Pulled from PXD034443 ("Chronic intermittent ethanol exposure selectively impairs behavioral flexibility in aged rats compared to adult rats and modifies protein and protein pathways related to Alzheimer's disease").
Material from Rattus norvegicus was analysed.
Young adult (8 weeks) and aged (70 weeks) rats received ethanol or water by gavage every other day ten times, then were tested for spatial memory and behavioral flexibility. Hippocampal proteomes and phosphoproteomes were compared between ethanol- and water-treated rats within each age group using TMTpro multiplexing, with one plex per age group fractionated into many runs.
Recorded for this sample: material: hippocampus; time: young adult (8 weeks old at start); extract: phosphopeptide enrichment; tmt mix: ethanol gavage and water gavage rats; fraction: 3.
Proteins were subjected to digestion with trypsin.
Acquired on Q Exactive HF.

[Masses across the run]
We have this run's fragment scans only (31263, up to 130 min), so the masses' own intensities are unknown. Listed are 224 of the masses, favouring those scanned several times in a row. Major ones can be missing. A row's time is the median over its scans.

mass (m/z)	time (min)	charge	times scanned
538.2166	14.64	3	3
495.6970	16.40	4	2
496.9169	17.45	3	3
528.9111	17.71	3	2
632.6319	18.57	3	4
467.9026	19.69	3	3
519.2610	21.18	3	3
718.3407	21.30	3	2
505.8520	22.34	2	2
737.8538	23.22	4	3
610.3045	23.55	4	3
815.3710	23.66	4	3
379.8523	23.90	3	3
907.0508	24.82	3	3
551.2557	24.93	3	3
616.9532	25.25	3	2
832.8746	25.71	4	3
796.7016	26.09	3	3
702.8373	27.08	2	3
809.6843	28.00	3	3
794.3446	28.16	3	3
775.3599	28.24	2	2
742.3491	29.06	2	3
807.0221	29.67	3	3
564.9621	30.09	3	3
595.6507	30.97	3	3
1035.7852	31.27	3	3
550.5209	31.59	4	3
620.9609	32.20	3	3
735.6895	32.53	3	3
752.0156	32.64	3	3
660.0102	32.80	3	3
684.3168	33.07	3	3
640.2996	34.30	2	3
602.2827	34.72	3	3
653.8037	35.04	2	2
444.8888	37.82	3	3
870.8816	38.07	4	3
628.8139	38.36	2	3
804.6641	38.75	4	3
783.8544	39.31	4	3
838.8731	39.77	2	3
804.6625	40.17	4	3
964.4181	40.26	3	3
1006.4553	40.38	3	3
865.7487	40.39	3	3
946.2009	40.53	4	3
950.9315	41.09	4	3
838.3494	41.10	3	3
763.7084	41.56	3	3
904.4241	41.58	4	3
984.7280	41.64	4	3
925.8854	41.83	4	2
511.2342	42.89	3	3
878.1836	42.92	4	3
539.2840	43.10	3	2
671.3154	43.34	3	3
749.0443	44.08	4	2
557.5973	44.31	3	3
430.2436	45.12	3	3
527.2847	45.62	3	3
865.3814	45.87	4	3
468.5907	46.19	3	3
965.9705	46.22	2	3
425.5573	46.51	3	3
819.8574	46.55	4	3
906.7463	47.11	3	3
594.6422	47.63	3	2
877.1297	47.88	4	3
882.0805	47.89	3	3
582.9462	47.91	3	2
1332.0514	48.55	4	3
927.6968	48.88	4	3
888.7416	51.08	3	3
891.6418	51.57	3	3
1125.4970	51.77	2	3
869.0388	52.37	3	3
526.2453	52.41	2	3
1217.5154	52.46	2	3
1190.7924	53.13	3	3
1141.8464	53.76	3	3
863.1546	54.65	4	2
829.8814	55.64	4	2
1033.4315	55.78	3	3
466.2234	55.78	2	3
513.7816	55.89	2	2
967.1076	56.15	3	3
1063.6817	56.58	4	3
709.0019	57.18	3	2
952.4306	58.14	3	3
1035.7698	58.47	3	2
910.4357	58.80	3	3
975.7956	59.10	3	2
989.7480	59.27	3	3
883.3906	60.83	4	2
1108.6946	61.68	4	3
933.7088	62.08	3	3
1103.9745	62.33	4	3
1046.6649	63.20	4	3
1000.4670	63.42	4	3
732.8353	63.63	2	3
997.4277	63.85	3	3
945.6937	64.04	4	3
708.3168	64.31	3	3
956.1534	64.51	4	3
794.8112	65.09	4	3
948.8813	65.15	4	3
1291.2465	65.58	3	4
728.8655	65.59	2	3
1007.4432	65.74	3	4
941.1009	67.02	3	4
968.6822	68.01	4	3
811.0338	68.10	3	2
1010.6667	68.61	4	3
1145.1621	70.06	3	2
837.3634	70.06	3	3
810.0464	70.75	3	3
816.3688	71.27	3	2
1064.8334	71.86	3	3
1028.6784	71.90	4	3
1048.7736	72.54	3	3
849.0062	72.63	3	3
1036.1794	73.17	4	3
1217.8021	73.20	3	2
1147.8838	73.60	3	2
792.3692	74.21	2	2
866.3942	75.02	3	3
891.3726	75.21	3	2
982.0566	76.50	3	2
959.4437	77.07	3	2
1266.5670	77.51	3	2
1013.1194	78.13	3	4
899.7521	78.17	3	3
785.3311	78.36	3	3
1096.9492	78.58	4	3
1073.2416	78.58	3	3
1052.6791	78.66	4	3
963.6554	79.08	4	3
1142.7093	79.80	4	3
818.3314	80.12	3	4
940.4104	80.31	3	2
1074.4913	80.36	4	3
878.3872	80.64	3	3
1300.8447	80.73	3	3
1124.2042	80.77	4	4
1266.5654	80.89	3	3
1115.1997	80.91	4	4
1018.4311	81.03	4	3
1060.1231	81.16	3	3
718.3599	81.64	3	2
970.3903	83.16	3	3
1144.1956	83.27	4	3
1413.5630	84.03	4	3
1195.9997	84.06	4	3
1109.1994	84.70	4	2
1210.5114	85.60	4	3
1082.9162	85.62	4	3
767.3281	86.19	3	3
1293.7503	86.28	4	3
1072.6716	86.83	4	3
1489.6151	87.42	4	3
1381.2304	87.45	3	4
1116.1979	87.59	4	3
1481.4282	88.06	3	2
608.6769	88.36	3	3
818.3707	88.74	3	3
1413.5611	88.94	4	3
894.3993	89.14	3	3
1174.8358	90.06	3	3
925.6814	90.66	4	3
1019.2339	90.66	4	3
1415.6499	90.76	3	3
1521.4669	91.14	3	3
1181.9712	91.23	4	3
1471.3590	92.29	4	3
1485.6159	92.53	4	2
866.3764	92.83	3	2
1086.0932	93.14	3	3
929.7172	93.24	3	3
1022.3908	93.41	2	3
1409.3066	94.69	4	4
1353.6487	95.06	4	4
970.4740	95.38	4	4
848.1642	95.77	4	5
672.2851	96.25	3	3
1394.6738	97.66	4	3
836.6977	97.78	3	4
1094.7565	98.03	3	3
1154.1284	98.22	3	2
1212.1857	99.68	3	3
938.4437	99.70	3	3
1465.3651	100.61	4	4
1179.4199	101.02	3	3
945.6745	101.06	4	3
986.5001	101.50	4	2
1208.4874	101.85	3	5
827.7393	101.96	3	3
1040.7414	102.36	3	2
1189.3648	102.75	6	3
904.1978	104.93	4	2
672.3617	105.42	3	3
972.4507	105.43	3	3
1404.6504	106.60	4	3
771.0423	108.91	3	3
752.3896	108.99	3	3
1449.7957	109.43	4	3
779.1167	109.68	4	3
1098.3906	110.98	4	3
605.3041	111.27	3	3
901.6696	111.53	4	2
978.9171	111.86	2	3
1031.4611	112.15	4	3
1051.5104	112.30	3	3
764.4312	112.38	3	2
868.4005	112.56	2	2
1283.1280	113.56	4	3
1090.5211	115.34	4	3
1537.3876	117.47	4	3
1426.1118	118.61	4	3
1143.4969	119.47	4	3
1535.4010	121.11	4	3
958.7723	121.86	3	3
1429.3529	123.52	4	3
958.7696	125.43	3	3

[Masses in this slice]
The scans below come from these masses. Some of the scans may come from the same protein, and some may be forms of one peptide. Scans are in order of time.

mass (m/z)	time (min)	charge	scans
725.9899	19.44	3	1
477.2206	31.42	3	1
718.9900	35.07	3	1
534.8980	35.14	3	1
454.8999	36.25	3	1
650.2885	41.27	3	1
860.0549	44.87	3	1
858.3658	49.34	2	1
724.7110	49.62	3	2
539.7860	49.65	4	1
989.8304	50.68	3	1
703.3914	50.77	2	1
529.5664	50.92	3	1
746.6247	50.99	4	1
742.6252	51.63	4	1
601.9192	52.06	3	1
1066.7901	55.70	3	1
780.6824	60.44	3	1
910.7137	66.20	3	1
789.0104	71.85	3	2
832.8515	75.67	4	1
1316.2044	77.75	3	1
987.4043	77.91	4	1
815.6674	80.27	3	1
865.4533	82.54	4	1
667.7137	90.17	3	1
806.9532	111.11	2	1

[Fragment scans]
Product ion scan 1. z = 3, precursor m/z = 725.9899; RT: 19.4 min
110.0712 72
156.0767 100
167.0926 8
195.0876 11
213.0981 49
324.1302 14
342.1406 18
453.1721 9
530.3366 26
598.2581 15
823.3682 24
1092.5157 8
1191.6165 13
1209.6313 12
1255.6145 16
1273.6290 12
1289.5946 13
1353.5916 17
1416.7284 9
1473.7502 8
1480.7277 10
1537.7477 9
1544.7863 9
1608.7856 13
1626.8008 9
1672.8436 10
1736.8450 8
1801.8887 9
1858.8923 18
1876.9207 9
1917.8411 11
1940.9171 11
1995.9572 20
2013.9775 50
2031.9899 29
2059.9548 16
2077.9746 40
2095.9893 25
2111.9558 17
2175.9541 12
ID: (+304.21)-QS(+79.97)PTHEM(+15.99)NPRGAQEGH
Match confidence: 80%
Close rivals: (+304.21)-QSPT(+79.97)HEM(+15.99)NPRGAQEGH, 10%
The peaks do not settle the modification site.
Labelled peaks (first sequence):
y(1): 156.0767
H immonium: 110.0712
y(2): 213.0981
y(15)-98(2+): 823.3682
y(3): 342.1406
y(6): 598.2581
y(3)-18: 324.1302
b(12)-98: 1608.7856
p: 2175.9541
y(2)-18: 195.0876
b(10)-98: 1480.7277
y(4)-17: 453.1721
b(11)-98: 1537.7477
b(13)-98: 1736.8450

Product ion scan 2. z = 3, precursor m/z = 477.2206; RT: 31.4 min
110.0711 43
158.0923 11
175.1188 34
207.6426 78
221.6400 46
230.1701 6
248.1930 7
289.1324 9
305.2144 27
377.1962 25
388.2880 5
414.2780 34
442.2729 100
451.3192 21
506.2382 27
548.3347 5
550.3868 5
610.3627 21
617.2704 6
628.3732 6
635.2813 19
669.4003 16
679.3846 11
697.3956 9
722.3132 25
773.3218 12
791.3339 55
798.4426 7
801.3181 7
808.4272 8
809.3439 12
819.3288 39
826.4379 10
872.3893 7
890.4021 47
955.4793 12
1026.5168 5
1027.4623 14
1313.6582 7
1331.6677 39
ID: (+304.21)-HVS(+79.97)SEEAMR
Match confidence: 65%
Close rivals: (+304.21)-HVSS(+79.97)EEAMR, 35%
The peaks do not settle the modification site.
Labelled peaks (first sequence):
b(1): 442.2729
y(7)-98: 791.3339
y(8)-98: 890.4021
b(1)(2+): 221.6400
H immonium: 110.0711
a(1): 414.2780
y(1): 175.1188
tag ion: 305.2144
y(4): 506.2382
y(3): 377.1962
y(6): 722.3132
b(3)-98: 610.3627
y(5): 635.2813
b(6)-98: 955.4793
y(1)-17: 158.0923
b(5)-98: 826.4379
y(2)-17: 289.1324
b(4)-98: 697.3956
y(5)-18: 617.2704
b(7)-98: 1026.5168

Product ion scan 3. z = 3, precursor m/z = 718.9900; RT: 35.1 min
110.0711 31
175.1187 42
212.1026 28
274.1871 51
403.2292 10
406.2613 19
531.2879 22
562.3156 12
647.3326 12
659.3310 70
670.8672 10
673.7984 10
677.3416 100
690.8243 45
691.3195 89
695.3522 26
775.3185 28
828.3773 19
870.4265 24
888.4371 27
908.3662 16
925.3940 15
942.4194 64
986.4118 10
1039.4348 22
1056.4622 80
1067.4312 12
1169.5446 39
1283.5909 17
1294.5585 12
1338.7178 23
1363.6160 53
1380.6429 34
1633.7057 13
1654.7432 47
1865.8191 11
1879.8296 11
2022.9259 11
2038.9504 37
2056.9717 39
ID: (+304.21)-TS(+79.97)SDPNLNNHC(+57.02)QEVR
Match confidence: 75%
Close rivals: (+304.21)-TSS(+79.97)DPNLNNHC(+57.02)QEVR, 25%
The peaks do not settle the modification site.
Labelled peaks (first sequence):
b(4)-98: 677.3416
y(5): 691.3195
y(8): 1056.4622
y(7): 942.4194
y(11)-17: 1363.6160
y(2): 274.1871
b(12)-98: 1654.7432
y(11)(2+): 690.8243
y(1): 175.1187
y(9): 1169.5446
y(11): 1380.6429
H immonium: 110.0711
b(4): 775.3185
int. PN: 212.1026
b(6)-98: 888.4371
y(4): 531.2879
y(8)-17: 1039.4348
b(1): 406.2613
y(6): 828.3773
y(10): 1283.5909
y(7)-17: 925.3940
b(3)-98: 562.3156
y(3): 403.2292
b(6): 986.4118

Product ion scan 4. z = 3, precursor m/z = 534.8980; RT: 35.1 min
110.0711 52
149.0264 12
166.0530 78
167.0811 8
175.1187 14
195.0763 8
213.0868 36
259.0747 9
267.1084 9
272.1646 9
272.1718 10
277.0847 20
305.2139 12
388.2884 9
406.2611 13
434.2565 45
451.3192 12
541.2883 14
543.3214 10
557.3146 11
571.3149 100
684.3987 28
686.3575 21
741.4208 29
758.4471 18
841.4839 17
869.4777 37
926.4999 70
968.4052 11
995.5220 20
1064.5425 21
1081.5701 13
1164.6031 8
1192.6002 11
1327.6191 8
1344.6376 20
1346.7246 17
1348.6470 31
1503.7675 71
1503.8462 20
ID: (+304.21)-EHLGQGSS(+79.97)QEM(+15.99)
Match confidence: 60%
Close rivals: (+304.21)-EHLGQGS(+79.97)SQEM(+15.99), 35%
The peaks do not settle the modification site.
Labelled peaks (first sequence):
b(2): 571.3149
y(1): 166.0530
b(6): 926.4999
H immonium: 110.0711
b(1): 434.2565
b(5): 869.4777
b(4): 741.4208
b(3): 684.3987
b(7)-18: 995.5220
y(2)-18: 277.0847
a(5): 841.4839
a(1): 406.2611
tag ion: 305.2139
a(2): 543.3214

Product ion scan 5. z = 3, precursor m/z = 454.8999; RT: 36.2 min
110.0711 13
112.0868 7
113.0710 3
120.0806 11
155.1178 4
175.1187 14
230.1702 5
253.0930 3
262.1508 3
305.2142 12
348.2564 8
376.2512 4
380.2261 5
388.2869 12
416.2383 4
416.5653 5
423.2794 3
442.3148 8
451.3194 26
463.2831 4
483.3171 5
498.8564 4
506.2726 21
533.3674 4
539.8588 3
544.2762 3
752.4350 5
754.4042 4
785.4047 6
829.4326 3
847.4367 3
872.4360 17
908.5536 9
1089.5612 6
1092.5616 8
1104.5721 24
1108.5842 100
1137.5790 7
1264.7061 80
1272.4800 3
ID: (+304.21)-ASAS(+79.97)RPFSR
Match confidence: 95%
Close rivals: nothing close
Labelled peaks:
y(4): 506.2726
y(1): 175.1187
tag ion: 305.2142
F immonium: 120.0806
a(1): 348.2564
R-17 immonium: 112.0868
b(5)-98(2+): 380.2261
b(2): 463.2831
b(1): 376.2512
y(2): 262.1508

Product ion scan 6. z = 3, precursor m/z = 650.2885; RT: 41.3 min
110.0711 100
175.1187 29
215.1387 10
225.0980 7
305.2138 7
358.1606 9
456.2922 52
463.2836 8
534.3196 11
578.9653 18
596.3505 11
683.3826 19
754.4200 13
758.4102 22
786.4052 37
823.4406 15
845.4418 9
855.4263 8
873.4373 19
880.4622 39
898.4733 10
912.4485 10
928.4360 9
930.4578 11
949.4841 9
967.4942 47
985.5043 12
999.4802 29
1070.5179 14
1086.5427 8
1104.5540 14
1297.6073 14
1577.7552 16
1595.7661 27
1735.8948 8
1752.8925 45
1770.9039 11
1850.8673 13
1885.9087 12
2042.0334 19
ID: (+304.21)-SAADHSGS(+79.97)ASAS(+79.97)PALR
Match confidence: 90%
Close rivals: (+304.21)-SAADHS(+79.97)GSASAS(+79.97)PALR, 5%
The peaks do not settle the modification site.
Labelled peaks (first sequence):
H immonium: 110.0711
y(4): 456.2922
b(5): 786.4052
b(8)-98: 999.4802
y(1): 175.1187
a(5): 758.4102
b(6): 873.4373
y(7)-98: 683.3826
b(9)-98: 1070.5179
y(8)-98: 754.4200
y(6)-98: 596.3505
b(7): 930.4578
b(3): 534.3196
b(7)-18: 912.4485
a(6): 845.4418
b(2): 463.2836
b(6)-18: 855.4263
tag ion: 305.2138
int. HS: 225.0980

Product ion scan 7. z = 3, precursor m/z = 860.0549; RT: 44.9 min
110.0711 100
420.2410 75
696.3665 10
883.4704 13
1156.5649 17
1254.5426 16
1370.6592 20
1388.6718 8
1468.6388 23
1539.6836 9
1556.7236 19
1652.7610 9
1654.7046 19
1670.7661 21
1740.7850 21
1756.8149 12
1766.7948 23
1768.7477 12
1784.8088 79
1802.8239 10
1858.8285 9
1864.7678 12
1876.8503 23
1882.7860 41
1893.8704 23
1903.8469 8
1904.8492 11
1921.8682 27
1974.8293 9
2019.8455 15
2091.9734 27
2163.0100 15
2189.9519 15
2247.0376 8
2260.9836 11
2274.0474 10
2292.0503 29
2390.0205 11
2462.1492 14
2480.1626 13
ID: (+304.21)-DHRTS(+79.97)ASDVDADNNHLGAEVA
Match confidence: 50%
Close rivals: (+304.21)-DHRTSAS(+79.97)DVDADNNHLGAEVA, 30%; (+304.21)-DHRT(+79.97)SASDVDADNNHLGAEVA, 15%
The peaks do not settle the modification site.
Labelled peaks (first sequence):
H immonium: 110.0711
b(14)-98: 1784.8088
b(1): 420.2410
b(14): 1882.7860
b(19)-98: 2292.0503
b(17)-98: 2091.9734
b(15)-98: 1921.8682
b(10): 1468.6388
b(13)-98: 1670.7661
b(10)-98: 1370.6592
b(12)-98: 1556.7236
b(12): 1654.7046
b(8)-98: 1156.5649
b(8): 1254.5426
b(18)-98: 2163.0100
b(17): 2189.9519
b(15): 2019.8455
b(5)-98: 883.4704
b(14)-18: 1864.7678
b(13): 1768.7477
b(19): 2390.0205
b(18): 2260.9836
y(7): 696.3665
b(11): 1539.6836

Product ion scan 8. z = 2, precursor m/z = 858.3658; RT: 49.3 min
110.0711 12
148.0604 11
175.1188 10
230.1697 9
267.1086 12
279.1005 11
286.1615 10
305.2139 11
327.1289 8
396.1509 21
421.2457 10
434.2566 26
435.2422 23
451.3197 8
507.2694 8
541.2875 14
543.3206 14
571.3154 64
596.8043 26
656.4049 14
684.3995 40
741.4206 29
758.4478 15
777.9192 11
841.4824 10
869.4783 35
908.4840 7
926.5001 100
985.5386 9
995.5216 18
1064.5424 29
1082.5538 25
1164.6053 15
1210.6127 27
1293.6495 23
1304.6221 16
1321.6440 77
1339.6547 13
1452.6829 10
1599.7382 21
ID: (+304.21)-EHLGQGSS(+79.97)QEME
Match confidence: 95%
Close rivals: (+304.21)-EHLGQGS(+79.97)SQEME, 5%
The peaks do not settle the modification site.
Labelled peaks (first sequence):
b(6): 926.5001
b(2): 571.3154
b(3): 684.3995
b(5): 869.4783
b(4): 741.4206
b(9)-98: 1210.6127
b(1): 434.2566
b(8)-98: 1082.5538
b(7)-18: 995.5216
a(2): 543.3206
a(3): 656.4049
b(10)-98: 1339.6547
H immonium: 110.0711
tag ion: 305.2139
y(2): 279.1005
y(1): 148.0604
a(5): 841.4824
b(7)(2+): 507.2694
b(6)-18: 908.4840

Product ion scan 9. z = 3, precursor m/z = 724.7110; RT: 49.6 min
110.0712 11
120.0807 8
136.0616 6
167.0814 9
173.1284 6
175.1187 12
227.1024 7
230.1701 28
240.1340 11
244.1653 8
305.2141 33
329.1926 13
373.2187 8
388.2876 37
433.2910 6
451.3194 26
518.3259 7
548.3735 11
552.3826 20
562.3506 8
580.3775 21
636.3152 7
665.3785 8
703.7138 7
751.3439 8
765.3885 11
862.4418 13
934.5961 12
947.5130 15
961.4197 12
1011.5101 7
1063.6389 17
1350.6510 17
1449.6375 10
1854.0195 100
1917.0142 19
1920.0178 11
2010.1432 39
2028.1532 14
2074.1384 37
ID: (+304.21)-K(+304.21)QS(+79.97)EPNSM(+15.99)DK(+304.21)
Match confidence: 85%
Close rivals: nothing close
Labelled peaks:
tag ion: 305.2141
y(1): 451.3194
b(4)-98: 1063.6389
y(6)-64: 947.5130
b(3)-98: 934.5961
y(6): 1011.5101
b(2)(2+): 433.2910

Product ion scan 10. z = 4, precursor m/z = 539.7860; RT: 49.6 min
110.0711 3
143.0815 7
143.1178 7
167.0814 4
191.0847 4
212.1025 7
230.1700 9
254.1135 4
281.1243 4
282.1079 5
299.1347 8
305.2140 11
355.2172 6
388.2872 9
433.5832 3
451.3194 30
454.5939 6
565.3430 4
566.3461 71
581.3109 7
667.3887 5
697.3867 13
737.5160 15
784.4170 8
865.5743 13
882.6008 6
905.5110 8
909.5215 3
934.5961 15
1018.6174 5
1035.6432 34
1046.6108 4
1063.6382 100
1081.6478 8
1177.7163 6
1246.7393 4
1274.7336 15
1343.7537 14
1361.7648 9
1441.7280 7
ID: (+304.21)-K(+304.21)QS(+79.97)EPNSMDK(+304.21)
Match confidence: 99%
Close rivals: nothing close
Labelled peaks:
b(4)-98: 1063.6382
y(2): 566.3461
y(1): 451.3194
b(3)-98: 934.5961
b(1): 737.5160
b(6)-98: 1274.7336
b(2): 865.5743
y(3): 697.3867
tag ion: 305.2140
b(7)-98: 1361.7648
int. PNS: 299.1347
y(4): 784.4170
b(7)-18: 1441.7280
int. PN: 212.1025
b(4)(2+): 581.3109
int. PNS-18: 281.1243

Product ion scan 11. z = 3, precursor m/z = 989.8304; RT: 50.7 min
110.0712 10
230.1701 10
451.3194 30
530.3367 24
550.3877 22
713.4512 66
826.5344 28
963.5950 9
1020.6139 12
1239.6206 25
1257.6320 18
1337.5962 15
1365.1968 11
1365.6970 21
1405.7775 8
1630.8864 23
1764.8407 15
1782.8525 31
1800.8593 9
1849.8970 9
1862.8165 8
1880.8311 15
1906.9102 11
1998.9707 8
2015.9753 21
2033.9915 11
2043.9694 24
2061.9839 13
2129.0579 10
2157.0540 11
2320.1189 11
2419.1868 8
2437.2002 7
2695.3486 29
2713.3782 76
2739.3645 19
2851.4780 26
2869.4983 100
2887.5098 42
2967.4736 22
ID: (+304.21)-QS(+79.97)PTHEMNPRGAQEGHIYVK(+304.21)
Match confidence: 85%
Close rivals: (+304.21)-QSPT(+79.97)HEMNPRGAQEGHIYVK(+304.21), 5%
The peaks do not settle the modification site.
Labelled peaks (first sequence):
y(3): 713.4512
y(1): 451.3194
y(4): 826.5344
b(16)-98: 2043.9694
p: 2967.4736
y(2): 550.3877
y(6): 1020.6139
b(17)-98: 2157.0540
b(18)-98: 2320.1189
b(15)-98: 1906.9102
H immonium: 110.0712
y(5): 963.5950
b(14)-98: 1849.8970
y(10): 1405.7775
b(19)-98: 2419.1868

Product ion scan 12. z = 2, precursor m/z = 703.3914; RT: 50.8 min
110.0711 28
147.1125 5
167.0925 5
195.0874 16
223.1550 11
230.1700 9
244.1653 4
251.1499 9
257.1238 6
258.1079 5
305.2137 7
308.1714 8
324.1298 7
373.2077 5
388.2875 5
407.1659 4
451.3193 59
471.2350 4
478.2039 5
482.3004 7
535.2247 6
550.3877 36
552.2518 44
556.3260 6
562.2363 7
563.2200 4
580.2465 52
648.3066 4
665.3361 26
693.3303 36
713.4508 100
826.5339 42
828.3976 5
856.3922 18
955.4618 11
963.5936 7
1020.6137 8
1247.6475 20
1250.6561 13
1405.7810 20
Compared with scan 11, the neutral mass is about 1561.70 Da lighter. The peaks in common include that scan's y(1), y(2), y(3), y(4), y(5) and y(6).
ID: GAQEGHIYVK(+304.21)
Match confidence: 99%
Close rivals: nothing close
Labelled peaks:
y(3): 713.4508
y(1): 451.3193
b(6): 580.2465
a(6): 552.2518
y(4): 826.5339
b(7): 693.3303
y(2): 550.3877
H immonium: 110.0711
a(7): 665.3361
p: 1405.7810
b(8): 856.3922
int. GH: 195.0874
b(9): 955.4618
int. HI-28: 223.1550
int. HI: 251.1499
int. GHI: 308.1714
y(6): 1020.6137
int. EGH: 324.1298
tag ion: 305.2137
b(6)-18: 562.2363
y(5)(2+): 482.3004
y(5): 963.5936
b(3): 257.1238
a(8): 828.3976
int. GH-28: 167.0925
int. QE: 258.1079
b(6)-17: 563.2200
int. GHIY: 471.2350

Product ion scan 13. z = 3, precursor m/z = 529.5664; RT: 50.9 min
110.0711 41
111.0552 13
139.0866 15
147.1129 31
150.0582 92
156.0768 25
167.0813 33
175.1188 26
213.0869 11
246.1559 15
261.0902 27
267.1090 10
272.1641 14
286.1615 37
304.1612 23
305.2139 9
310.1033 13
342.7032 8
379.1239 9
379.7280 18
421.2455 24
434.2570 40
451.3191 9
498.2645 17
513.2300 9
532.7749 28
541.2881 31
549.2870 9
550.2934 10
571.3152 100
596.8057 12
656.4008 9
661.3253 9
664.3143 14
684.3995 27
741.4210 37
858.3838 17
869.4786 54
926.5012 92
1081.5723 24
Compared with scan 8, the neutral mass is about 129.04 Da lighter. Recurring here: that scan's b(1), b(2), b(3), b(4), b(5) and b(6). Moved by the same mass: that scan's y(2) to 150.0582 (y(1) here).
ID: (+304.21)-EHLGQGS(+79.97)SQEM
Match confidence: 80%
Close rivals: (+304.21)-EHLGQGSS(+79.97)QEM, 15%
The peaks do not settle the modification site.
Labelled peaks (first sequence):
b(2): 571.3152
b(6): 926.5012
y(1): 150.0582
b(5): 869.4786
H immonium: 110.0711
b(1): 434.2570
b(4): 741.4210
b(2)(2+): 286.1615
b(3): 684.3995
y(2)-18: 261.0902
b(7)-98(2+): 498.2645
tag ion: 305.2139
a(3): 656.4008
b(3)(2+): 342.7032

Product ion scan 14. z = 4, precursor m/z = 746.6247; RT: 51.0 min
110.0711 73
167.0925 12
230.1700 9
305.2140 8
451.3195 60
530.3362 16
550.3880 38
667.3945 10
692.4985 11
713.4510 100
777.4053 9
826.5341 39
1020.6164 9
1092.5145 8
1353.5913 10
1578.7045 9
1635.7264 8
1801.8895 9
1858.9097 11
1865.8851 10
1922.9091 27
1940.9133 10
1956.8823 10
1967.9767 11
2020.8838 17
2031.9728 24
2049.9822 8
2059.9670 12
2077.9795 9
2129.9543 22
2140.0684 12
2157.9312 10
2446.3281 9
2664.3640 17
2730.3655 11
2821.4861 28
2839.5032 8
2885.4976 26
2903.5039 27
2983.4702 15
Against scan 11, the neutral mass is about 16.00 Da heavier. Shared peaks include scan 11's y(1), y(2), y(3), y(4) and y(6).
ID: (+304.21)-QS(+79.97)PTHEM(+15.99)NPRGAQEGHIYVK(+304.21)
Match confidence: 80%
Close rivals: (+304.21)-QSPT(+79.97)HEM(+15.99)NPRGAQEGHIYVK(+304.21), 5%
The peaks do not settle the modification site.
Labelled peaks (first sequence):
y(3): 713.4510
H immonium: 110.0711
y(1): 451.3195
y(4): 826.5341
y(2): 550.3880
b(15)-98: 1922.9091
a(16): 2129.9543
b(15): 2020.8838
p: 2983.4702
b(16)-98: 2059.9670
b(14)-98: 1865.8851
b(16): 2157.9312
b(15)-64: 1956.8823
b(10): 1578.7045
y(6): 1020.6164
tag ion: 305.2140
b(11): 1635.7264

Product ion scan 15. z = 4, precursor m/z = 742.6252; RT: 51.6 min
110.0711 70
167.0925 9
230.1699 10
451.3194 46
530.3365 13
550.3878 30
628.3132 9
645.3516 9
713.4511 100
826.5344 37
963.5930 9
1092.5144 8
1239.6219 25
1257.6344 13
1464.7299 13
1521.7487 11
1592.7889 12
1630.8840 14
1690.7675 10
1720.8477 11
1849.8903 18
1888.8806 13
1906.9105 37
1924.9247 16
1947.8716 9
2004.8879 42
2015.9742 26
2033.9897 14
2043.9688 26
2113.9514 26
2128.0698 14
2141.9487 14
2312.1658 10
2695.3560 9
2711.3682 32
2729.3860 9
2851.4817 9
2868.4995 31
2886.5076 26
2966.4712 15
Same neutral mass as scan 11, in a different charge state. The peaks in common include that scan's y(1), y(2), y(3), y(4) and y(5).
ID: (+304.21)-QS(+79.97)PTHEMNPRGAQEGHIYVK(+304.21)
Match confidence: 90%
Close rivals: (+304.21)-QSPT(+79.97)HEMNPRGAQEGHIYVK(+304.21), 5%
The peaks do not settle the modification site.
Labelled peaks (first sequence):
y(3): 713.4511
H immonium: 110.0711
y(1): 451.3194
b(15): 2004.8879
b(15)-98: 1906.9105
y(4): 826.5344
y(2): 550.3878
b(16)-98: 2043.9688
a(16): 2113.9514
b(14)-98: 1849.8903
b(16): 2141.9487
b(10)-98: 1464.7299
b(12)-98: 1592.7889
b(13)-98: 1720.8477
b(11)-98: 1521.7487
b(12): 1690.7675
y(5): 963.5930
b(14): 1947.8716

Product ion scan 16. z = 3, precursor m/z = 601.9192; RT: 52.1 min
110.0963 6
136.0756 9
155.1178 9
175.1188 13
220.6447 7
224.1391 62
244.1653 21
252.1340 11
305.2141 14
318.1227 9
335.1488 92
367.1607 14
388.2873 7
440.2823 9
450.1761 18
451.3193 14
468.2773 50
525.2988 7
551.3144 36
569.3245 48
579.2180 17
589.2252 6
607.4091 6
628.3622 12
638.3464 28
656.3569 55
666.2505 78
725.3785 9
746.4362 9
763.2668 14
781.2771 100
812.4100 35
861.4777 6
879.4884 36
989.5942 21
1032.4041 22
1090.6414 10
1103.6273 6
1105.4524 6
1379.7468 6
ID: (+304.21)-YTSSS(+79.97)LDSEDC(+57.02)R
Match confidence: 50%
Close rivals: (+304.21)-YTSS(+79.97)SLDSEDC(+57.02)R, 45%
The peaks do not settle the modification site.
Labelled peaks (first sequence):
y(6): 781.2771
y(2): 335.1488
y(5): 666.2505
b(3): 656.3569
b(1): 468.2773
b(2): 569.3245
b(2)-18: 551.3144
b(5)-98: 812.4100
b(3)-18: 638.3464
y(3): 450.1761
y(4): 579.2180
tag ion: 305.2141
y(6)-18: 763.2668
y(1): 175.1188
a(3): 628.3622
a(1): 440.2823
b(4)-18: 725.3785
y(2)-17: 318.1227
Y immonium: 136.0756

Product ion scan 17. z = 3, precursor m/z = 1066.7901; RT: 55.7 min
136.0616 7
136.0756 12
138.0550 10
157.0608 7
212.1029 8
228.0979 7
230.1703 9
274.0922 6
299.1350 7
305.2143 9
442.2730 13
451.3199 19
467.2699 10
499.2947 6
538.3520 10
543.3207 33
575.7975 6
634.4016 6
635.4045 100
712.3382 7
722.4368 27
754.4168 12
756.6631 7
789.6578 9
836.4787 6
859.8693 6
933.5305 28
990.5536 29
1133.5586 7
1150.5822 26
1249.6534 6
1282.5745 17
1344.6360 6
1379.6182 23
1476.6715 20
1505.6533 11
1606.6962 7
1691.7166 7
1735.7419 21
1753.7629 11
ID: (+304.21)-HTPNTS(+79.97)DNEGS(+79.97)DTEVC(+57.02)GPNSPSK(+304.21)
Match confidence: 45%
Close rivals: (+304.21)-HTPNTS(+79.97)DNEGSDT(+79.97)EVC(+57.02)GPNSPSK(+304.21), 15%; (+304.21)-HTPNT(+79.97)S(+79.97)DNEGSDTEVC(+57.02)GPNSPSK(+304.21), 15%; (+304.21)-HTPNT(+79.97)SDNEGS(+79.97)DTEVC(+57.02)GPNSPSK(+304.21), 10%
The peaks do not settle the modification site.
Labelled peaks (first sequence):
y(3): 635.4045
b(2): 543.3207
y(7): 990.5536
y(6): 933.5305
y(4): 722.4368
y(8): 1150.5822
y(1): 451.3199
b(1): 442.2730
b(4): 754.4168
y(2): 538.3520
y(6)(2+): 467.2699
tag ion: 305.2143
int. PN: 212.1029
y(8)-17: 1133.5586
int. PNS: 299.1350
y(9): 1249.6534
y(8)(2+): 575.7975
y(5): 836.4787

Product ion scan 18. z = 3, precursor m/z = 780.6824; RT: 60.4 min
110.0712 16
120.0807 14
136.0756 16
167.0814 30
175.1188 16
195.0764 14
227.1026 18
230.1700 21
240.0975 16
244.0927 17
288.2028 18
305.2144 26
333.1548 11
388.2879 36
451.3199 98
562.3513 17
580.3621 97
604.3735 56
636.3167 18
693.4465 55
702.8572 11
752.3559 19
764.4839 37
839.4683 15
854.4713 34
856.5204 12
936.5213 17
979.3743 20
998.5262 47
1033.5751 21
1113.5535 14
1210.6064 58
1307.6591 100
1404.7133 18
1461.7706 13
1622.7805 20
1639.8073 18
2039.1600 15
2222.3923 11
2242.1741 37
ID: unassigned

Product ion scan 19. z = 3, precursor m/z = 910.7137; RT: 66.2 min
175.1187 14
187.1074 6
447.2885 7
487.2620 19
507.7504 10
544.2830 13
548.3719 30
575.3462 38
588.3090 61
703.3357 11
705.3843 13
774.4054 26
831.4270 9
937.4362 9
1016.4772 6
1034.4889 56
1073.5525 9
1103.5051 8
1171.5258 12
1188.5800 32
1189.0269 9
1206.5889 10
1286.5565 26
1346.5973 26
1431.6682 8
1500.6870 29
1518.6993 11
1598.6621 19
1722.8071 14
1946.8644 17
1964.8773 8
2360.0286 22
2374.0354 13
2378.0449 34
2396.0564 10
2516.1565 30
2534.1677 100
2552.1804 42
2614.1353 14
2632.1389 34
ID: (+304.21)-ERDS(+79.97)GLEDGGES(+79.97)PSFDTPSQR
Match confidence: 99%
Close rivals: nothing close
Labelled peaks:
y(5): 588.3090
y(9): 1034.4889
b(8)-98: 1188.5800
y(13)-98: 1346.5973
b(4)-98: 774.4054
b(8): 1286.5565
y(4): 487.2620
b(12)-98: 1598.6621
y(1): 175.1187
b(3): 705.3843
b(7): 1171.5258
y(6): 703.3357
y(8): 937.4362
b(5)-98: 831.4270
b(7)-98: 1073.5525
y(10)-98: 1103.5051
b(11)-98: 1431.6682
y(9)-18: 1016.4772

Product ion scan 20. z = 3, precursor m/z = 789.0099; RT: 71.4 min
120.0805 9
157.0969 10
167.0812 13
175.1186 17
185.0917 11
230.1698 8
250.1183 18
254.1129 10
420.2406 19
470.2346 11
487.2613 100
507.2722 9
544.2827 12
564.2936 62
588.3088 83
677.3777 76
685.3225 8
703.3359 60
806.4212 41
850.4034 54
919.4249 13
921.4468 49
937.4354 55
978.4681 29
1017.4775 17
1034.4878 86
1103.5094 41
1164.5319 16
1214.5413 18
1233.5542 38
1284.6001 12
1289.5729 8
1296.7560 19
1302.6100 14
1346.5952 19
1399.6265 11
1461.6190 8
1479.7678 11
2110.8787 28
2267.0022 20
Relative to scan 19, the neutral mass is about 365.11 Da lighter. The peaks in common include that scan's y(1), y(4), y(5), y(6), y(8) and y(9). Shifted by that mass: scan 19's b(7) to 806.4212 (b(5) here), b(8) to 921.4468 (b(6) here).
ID: (+304.21)-DSGLEDGGES(+79.97)PSFDTPSQR
Match confidence: 99%
Close rivals: nothing close
Labelled peaks:
y(4): 487.2613
y(9): 1034.4878
y(5): 588.3088
b(4): 677.3777
b(3): 564.2936
y(6): 703.3359
y(8): 937.4354
y(7): 850.4034
b(6): 921.4468
b(5): 806.4212
y(10)-98: 1103.5094
b(10)-98: 1233.5542
b(7): 978.4681
y(13)-98: 1346.5952
b(1): 420.2406
y(1): 175.1186
b(8)-18: 1017.4775
b(9): 1164.5319
y(8)-18: 919.4249
int. PS-18: 167.0812
y(4)-17: 470.2346
int. PS: 185.0917
int. PS-28: 157.0969
b(2): 507.2722
F immonium: 120.0805
y(12)-98: 1289.5729
y(14)-98: 1461.6190
y(6)-18: 685.3225

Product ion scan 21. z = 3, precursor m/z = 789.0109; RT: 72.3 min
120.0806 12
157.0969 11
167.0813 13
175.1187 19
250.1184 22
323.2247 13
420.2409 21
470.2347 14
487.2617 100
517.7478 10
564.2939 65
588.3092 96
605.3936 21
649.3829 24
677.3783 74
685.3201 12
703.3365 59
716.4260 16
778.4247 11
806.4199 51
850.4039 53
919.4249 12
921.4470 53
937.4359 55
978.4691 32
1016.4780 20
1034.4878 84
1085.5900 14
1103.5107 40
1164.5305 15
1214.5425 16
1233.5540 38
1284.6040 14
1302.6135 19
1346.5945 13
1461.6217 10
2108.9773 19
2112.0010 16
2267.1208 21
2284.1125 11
Same precursor as scan 20. The peaks in common include scan 20's b(9), y(1), y(4), y(5), y(6), y(7), y(8) and y(9).
ID: (+304.21)-DSGLEDGGES(+79.97)PSFDTPSQR
Match confidence: 99%
Close rivals: nothing close
Labelled peaks:
y(4): 487.2617
y(5): 588.3092
y(9): 1034.4878
b(4): 677.3783
b(3): 564.2939
y(6): 703.3365
y(8): 937.4359
y(7): 850.4039
b(6): 921.4470
b(5): 806.4199
y(10)-98: 1103.5107
b(10)-98: 1233.5540
b(7): 978.4691
a(4): 649.3829
b(1): 420.2409
y(9)-18: 1016.4780
y(1): 175.1187
b(9): 1164.5305
y(4)-17: 470.2347
y(13)-98: 1346.5945
F immonium: 120.0806
y(8)-18: 919.4249
y(6)-18: 685.3201
a(5): 778.4247
y(14)-98: 1461.6217
y(9)(2+): 517.7478

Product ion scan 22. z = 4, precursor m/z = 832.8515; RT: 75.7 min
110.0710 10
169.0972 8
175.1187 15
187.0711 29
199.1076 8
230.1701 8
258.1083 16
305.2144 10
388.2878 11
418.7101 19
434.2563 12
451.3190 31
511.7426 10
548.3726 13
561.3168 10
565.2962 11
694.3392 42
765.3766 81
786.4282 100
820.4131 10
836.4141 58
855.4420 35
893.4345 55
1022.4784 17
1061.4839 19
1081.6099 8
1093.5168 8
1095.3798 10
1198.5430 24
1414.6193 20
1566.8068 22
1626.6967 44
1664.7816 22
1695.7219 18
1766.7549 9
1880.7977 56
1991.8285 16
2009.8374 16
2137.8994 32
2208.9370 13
ID: (+304.21)-EMEAAGEAGAEGGAS(+79.97)PDSEHC(+57.02)DPQLC(+57.02)LR
Match confidence: 99%
Close rivals: nothing close
Labelled peaks:
y(6): 786.4282
b(4): 765.3766
b(5): 836.4141
y(17)-98: 1880.7977
b(6): 893.4345
y(13): 1626.6967
b(3): 694.3392
y(20)-98: 2137.8994
int. GE: 187.0711
y(9): 1198.5430
y(11): 1414.6193
y(8): 1061.4839
y(14)-98: 1695.7219
b(7): 1022.4784
y(18)-98: 2009.8374
int. AGE: 258.1083
y(1): 175.1187
y(21)-98: 2208.9370
b(1): 434.2563
b(2): 565.2962
y(4): 561.3168
H immonium: 110.0710
tag ion: 305.2144
y(15)-98: 1766.7549
b(8): 1093.5168

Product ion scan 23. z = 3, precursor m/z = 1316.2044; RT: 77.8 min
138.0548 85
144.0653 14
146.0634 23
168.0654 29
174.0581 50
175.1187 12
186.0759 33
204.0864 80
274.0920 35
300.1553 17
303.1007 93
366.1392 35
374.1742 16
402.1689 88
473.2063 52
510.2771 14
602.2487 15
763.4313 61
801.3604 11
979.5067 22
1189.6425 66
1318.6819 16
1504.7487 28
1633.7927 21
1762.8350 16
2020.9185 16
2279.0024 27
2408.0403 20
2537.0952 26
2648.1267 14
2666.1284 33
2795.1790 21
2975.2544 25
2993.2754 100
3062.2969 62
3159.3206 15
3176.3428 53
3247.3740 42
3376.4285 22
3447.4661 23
ID: (+42.01)-MEVAEANS(+79.97)PTEEEEEEEEEEGEEPISEPRPHTR
Match confidence: 98%
Close rivals: nothing close
Labelled peaks:
y(25): 2993.2754
b(2): 303.1007
b(3): 402.1689
y(10): 1189.6425
y(26)-98: 3062.2969
y(6): 763.4313
y(27)-98: 3176.3428
b(4): 473.2063
b(1): 174.0581
y(28)-98: 3247.3740
y(22): 2666.1284
y(13): 1504.7487
y(19): 2279.0024
y(21): 2537.0952
y(25)-18: 2975.2544
a(1): 146.0634
y(30)-98: 3447.4661
y(29)-98: 3376.4285
y(8): 979.5067
y(23): 2795.1790
y(14): 1633.7927
y(20): 2408.0403
int. EVA: 300.1553
y(11): 1318.6819
y(17): 2020.9185
y(15): 1762.8350
a(3): 374.1742
b(5): 602.2487
y(22)-18: 2648.1267
y(4): 510.2771
y(1): 175.1187

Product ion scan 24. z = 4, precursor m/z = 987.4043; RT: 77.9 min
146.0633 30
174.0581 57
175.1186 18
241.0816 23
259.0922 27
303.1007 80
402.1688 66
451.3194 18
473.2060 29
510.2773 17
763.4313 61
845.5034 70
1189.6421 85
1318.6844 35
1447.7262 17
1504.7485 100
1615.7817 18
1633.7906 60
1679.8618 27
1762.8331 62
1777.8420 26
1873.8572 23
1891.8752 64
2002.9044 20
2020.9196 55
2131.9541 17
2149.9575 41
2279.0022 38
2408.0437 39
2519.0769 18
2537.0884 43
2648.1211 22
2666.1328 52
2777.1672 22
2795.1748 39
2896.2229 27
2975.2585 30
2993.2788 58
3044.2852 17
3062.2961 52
The same neutral mass as scan 23, at another charge and at about the same time. Recurring here: scan 23's y(15), y(17), y(19), y(20), y(21), y(22), y(23) and y(25).
ID: (+42.01)-MEVAEANS(+79.97)PTEEEEEEEEEEGEEPISEPRPHTR
Match confidence: 98%
Close rivals: nothing close
Labelled peaks:
y(13): 1504.7485
y(10): 1189.6421
b(2): 303.1007
b(3): 402.1688
y(16): 1891.8752
y(15): 1762.8331
y(6): 763.4313
y(14): 1633.7906
y(25): 2993.2788
b(1): 174.0581
y(17): 2020.9196
y(22): 2666.1328
y(26)-98: 3062.2961
y(21): 2537.0884
y(18): 2149.9575
y(20): 2408.0437
y(23): 2795.1748
y(19): 2279.0022
y(11): 1318.6844
a(1): 146.0633
y(25)-18: 2975.2585
b(4): 473.2060
int. EE: 259.0922
y(24): 2896.2229
y(16)-18: 1873.8572
int. EE-18: 241.0816
y(22)-18: 2648.1211
y(23)-18: 2777.1672
y(17)-18: 2002.9044
y(21)-18: 2519.0769
y(14)-18: 1615.7817
y(1): 175.1186
y(12): 1447.7262
y(18)-18: 2131.9541
y(4): 510.2773

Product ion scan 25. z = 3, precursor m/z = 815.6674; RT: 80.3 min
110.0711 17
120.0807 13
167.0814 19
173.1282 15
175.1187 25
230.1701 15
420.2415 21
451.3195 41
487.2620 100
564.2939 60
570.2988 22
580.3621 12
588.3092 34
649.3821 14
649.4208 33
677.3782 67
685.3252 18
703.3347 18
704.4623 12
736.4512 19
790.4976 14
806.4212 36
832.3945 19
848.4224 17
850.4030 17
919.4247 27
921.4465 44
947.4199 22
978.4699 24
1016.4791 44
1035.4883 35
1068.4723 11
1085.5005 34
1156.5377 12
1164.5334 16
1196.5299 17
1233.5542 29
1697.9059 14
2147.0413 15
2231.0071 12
Relative to scan 21, the neutral mass is about 79.97 Da heavier. The peaks in common include that scan's b(6), b(7), b(9), y(1), y(4), y(5), y(6) and y(7).
ID: (+304.21)-DSGLEDGGES(+79.97)PS(+79.97)FDTPSQR
Match confidence: 95%
Close rivals: nothing close
Labelled peaks:
y(4): 487.2620
b(4): 677.3782
b(3): 564.2939
y(9)-98: 1016.4791
b(6): 921.4465
b(5): 806.4212
b(8): 1035.4883
y(5): 588.3092
b(10)-98: 1233.5542
y(8)-98: 919.4247
y(1): 175.1187
b(7): 978.4699
y(5)-18: 570.2988
b(1): 420.2415
y(7)-18: 832.3945
y(6): 703.3347
y(6)-18: 685.3252
y(7): 850.4030
b(9): 1164.5334
a(4): 649.3821
F immonium: 120.0807

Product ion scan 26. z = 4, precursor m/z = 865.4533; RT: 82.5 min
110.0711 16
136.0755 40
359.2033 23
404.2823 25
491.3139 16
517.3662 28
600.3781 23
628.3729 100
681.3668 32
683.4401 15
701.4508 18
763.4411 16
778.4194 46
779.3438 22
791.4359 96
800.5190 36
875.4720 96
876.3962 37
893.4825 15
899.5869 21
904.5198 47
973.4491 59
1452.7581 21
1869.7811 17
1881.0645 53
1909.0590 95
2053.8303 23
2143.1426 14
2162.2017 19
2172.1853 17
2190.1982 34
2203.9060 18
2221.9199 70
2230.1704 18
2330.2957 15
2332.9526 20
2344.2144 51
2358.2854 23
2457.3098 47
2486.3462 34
ID: (+304.21)-VSHYIINSSGPRPPVPPSPAQPPPGVS(+79.97)PSR
Match confidence: 98%
Close rivals: nothing close
Labelled peaks:
b(3): 628.3729
y(9)-98: 875.4720
b(4): 791.4359
b(15): 1909.0590
y(9): 973.4491
a(15): 1881.0645
y(24)-98: 2344.2144
y(25)-98: 2457.3098
b(5): 904.5198
y(8)-98: 778.4194
Y immonium: 136.0755
y(8): 876.3962
b(21): 2486.3462
b(18): 2190.1982
y(7)-98: 681.3668
b(1): 404.2823
b(20): 2358.2854
y(3): 359.2033
a(3): 600.3781
y(7): 779.3438
y(15)-98: 1452.7581
a(18): 2162.2017
y(23)-98: 2230.1704
b(18)-18: 2172.1853
a(4): 763.4411
b(2): 491.3139
H immonium: 110.0711
a(20): 2330.2957
y(22)-98: 2143.1426

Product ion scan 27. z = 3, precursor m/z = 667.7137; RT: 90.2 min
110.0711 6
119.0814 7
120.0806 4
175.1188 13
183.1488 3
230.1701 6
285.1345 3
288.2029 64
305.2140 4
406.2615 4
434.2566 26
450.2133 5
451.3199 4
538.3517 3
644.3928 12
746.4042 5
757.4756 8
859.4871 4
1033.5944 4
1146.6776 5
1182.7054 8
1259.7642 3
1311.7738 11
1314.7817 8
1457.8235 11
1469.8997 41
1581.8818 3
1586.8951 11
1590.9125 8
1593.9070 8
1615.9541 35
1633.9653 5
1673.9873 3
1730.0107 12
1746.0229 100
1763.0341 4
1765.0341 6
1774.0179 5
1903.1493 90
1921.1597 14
ID: (+304.21)-EPLIIS(+79.97)K(+304.21)EDIR
Match confidence: 50%
Close rivals: (+304.21)-EPLILS(+79.97)K(+304.21)EDIR, 50%
Leucine and isoleucine cannot be told apart here.
Labelled peaks (first sequence):
y(2): 288.2029
y(10)-98: 1469.8997
b(9)-98: 1615.9541
b(1): 434.2566
y(1): 175.1188
b(3): 644.3928
b(4): 757.4756
y(7)-98: 1146.6776
a(1): 406.2615
tag ion: 305.2140
y(6)-98: 1033.5944
b(8)-17: 1581.8818
y(8)-98: 1259.7642

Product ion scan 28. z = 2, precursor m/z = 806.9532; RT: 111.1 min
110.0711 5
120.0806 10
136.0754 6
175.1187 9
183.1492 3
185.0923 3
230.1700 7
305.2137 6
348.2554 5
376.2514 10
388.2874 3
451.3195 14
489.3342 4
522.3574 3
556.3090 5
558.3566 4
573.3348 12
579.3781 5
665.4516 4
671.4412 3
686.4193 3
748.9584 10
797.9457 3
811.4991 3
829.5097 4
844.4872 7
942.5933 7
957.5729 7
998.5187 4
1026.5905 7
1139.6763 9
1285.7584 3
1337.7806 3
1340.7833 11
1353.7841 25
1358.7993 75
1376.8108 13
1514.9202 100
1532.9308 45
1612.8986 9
ID: (+304.21)-ALS(+79.97)LGTIPSLTR
Match confidence: 99%
Close rivals: nothing close
Labelled peaks:
y(5): 573.3348
b(1): 376.2514
y(1): 175.1187
p: 1612.8986
y(11)-98: 1139.6763
y(10)-98: 1026.5905
y(8): 844.4872
b(7)-98: 942.5933
y(9): 957.5729
tag ion: 305.2137
a(1): 348.2554
y(5)-17: 556.3090
b(3)-98: 558.3566
b(2): 489.3342
b(6)-98: 829.5097
y(6): 686.4193
p-18(2+): 797.9457
b(4)-98: 671.4412

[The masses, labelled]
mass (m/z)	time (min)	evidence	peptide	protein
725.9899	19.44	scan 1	(+304.21)-QS(+79.97)PTHEM(+15.99)NPRGAQEGH (site uncertain)	Opalin
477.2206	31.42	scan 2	(+304.21)-HVS(+79.97)SEEAMR (site uncertain)	Tceal5
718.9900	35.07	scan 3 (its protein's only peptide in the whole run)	(+304.21)-TS(+79.97)SDPNLNNHC(+57.02)QEVR (site uncertain)	Mtmr4 (rests on one peptide)
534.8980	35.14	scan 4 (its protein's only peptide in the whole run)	(+304.21)-EHLGQGSS(+79.97)QEM(+15.99) (site uncertain)	Scg2 (rests on one peptide)
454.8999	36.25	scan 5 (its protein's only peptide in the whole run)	(+304.21)-ASAS(+79.97)RPFSR	Enpp4 (rests on one peptide)
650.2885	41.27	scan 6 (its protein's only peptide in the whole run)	(+304.21)-SAADHSGS(+79.97)ASAS(+79.97)PALR (site uncertain)	Wdr7 (rests on one peptide)
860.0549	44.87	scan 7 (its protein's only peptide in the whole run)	(+304.21)-DHRTS(+79.97)ASDVDADNNHLGAEVA (site uncertain)	Sema4a (rests on one peptide)
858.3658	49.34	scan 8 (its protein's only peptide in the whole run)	(+304.21)-EHLGQGSS(+79.97)QEME (site uncertain)	Scg2 (rests on one peptide)
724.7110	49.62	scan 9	(+304.21)-K(+304.21)QS(+79.97)EPNSM(+15.99)DK(+304.21)	Slc4a10
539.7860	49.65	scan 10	(+304.21)-K(+304.21)QS(+79.97)EPNSMDK(+304.21)	Slc4a10
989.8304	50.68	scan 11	(+304.21)-QS(+79.97)PTHEMNPRGAQEGHIYVK(+304.21) (site uncertain)	Opalin
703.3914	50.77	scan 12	GAQEGHIYVK(+304.21)	Opalin
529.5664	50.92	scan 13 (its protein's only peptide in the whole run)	(+304.21)-EHLGQGS(+79.97)SQEM (site uncertain)	Scg2 (rests on one peptide)
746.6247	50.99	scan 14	(+304.21)-QS(+79.97)PTHEM(+15.99)NPRGAQEGHIYVK(+304.21) (site uncertain)	Opalin
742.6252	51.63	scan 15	(+304.21)-QS(+79.97)PTHEMNPRGAQEGHIYVK(+304.21) (site uncertain)	Opalin
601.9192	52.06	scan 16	(+304.21)-YTSSS(+79.97)LDSEDC(+57.02)R (site uncertain)	Tenm2
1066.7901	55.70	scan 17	(+304.21)-HTPNTS(+79.97)DNEGS(+79.97)DTEVC(+57.02)GPNSPSK(+304.21) (site uncertain)	Pdzd8
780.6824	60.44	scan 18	unlabelled	-
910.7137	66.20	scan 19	(+304.21)-ERDS(+79.97)GLEDGGES(+79.97)PSFDTPSQR	Slc4a10
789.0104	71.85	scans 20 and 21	(+304.21)-DSGLEDGGES(+79.97)PSFDTPSQR	Slc4a10
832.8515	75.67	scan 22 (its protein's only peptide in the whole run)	(+304.21)-EMEAAGEAGAEGGAS(+79.97)PDSEHC(+57.02)DPQLC(+57.02)LR	Tspyl4 (rests on one peptide)
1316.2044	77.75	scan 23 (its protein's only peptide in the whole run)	(+42.01)-MEVAEANS(+79.97)PTEEEEEEEEEEGEEPISEPRPHTR	Babam1 (rests on one peptide)
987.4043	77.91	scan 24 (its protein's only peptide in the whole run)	(+42.01)-MEVAEANS(+79.97)PTEEEEEEEEEEGEEPISEPRPHTR	Babam1 (rests on one peptide)
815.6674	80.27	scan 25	(+304.21)-DSGLEDGGES(+79.97)PS(+79.97)FDTPSQR	Slc4a10
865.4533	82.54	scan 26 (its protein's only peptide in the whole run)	(+304.21)-VSHYIINSSGPRPPVPPSPAQPPPGVS(+79.97)PSR	Crk (rests on one peptide)
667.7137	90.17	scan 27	(+304.21)-EPLIIS(+79.97)K(+304.21)EDIR (I or L uncertain)	Cdh10
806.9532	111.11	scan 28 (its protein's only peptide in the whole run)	(+304.21)-ALS(+79.97)LGTIPSLTR	Tmem201 (rests on one peptide)

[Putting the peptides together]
- Scans 1, 11, 12, 14 and 15: 3 peptides of Opalin (Opalin, A0ABK0LHC2). These scans cover residues 136-155 of its 190 residues.
- Scans 4, 8 and 13: 2 peptides of Secretogranin-2 (Scg2, P10362). These scans cover residues 551-562 of its 619 residues.
- Scans 9, 10, 19, 20, 21 and 25: 3 peptides of Sodium-driven chloride bicarbonate exchanger (Slc4a10, Q80ZA5). These scans cover residues 78-98 and 245-254 of its 1117 residues.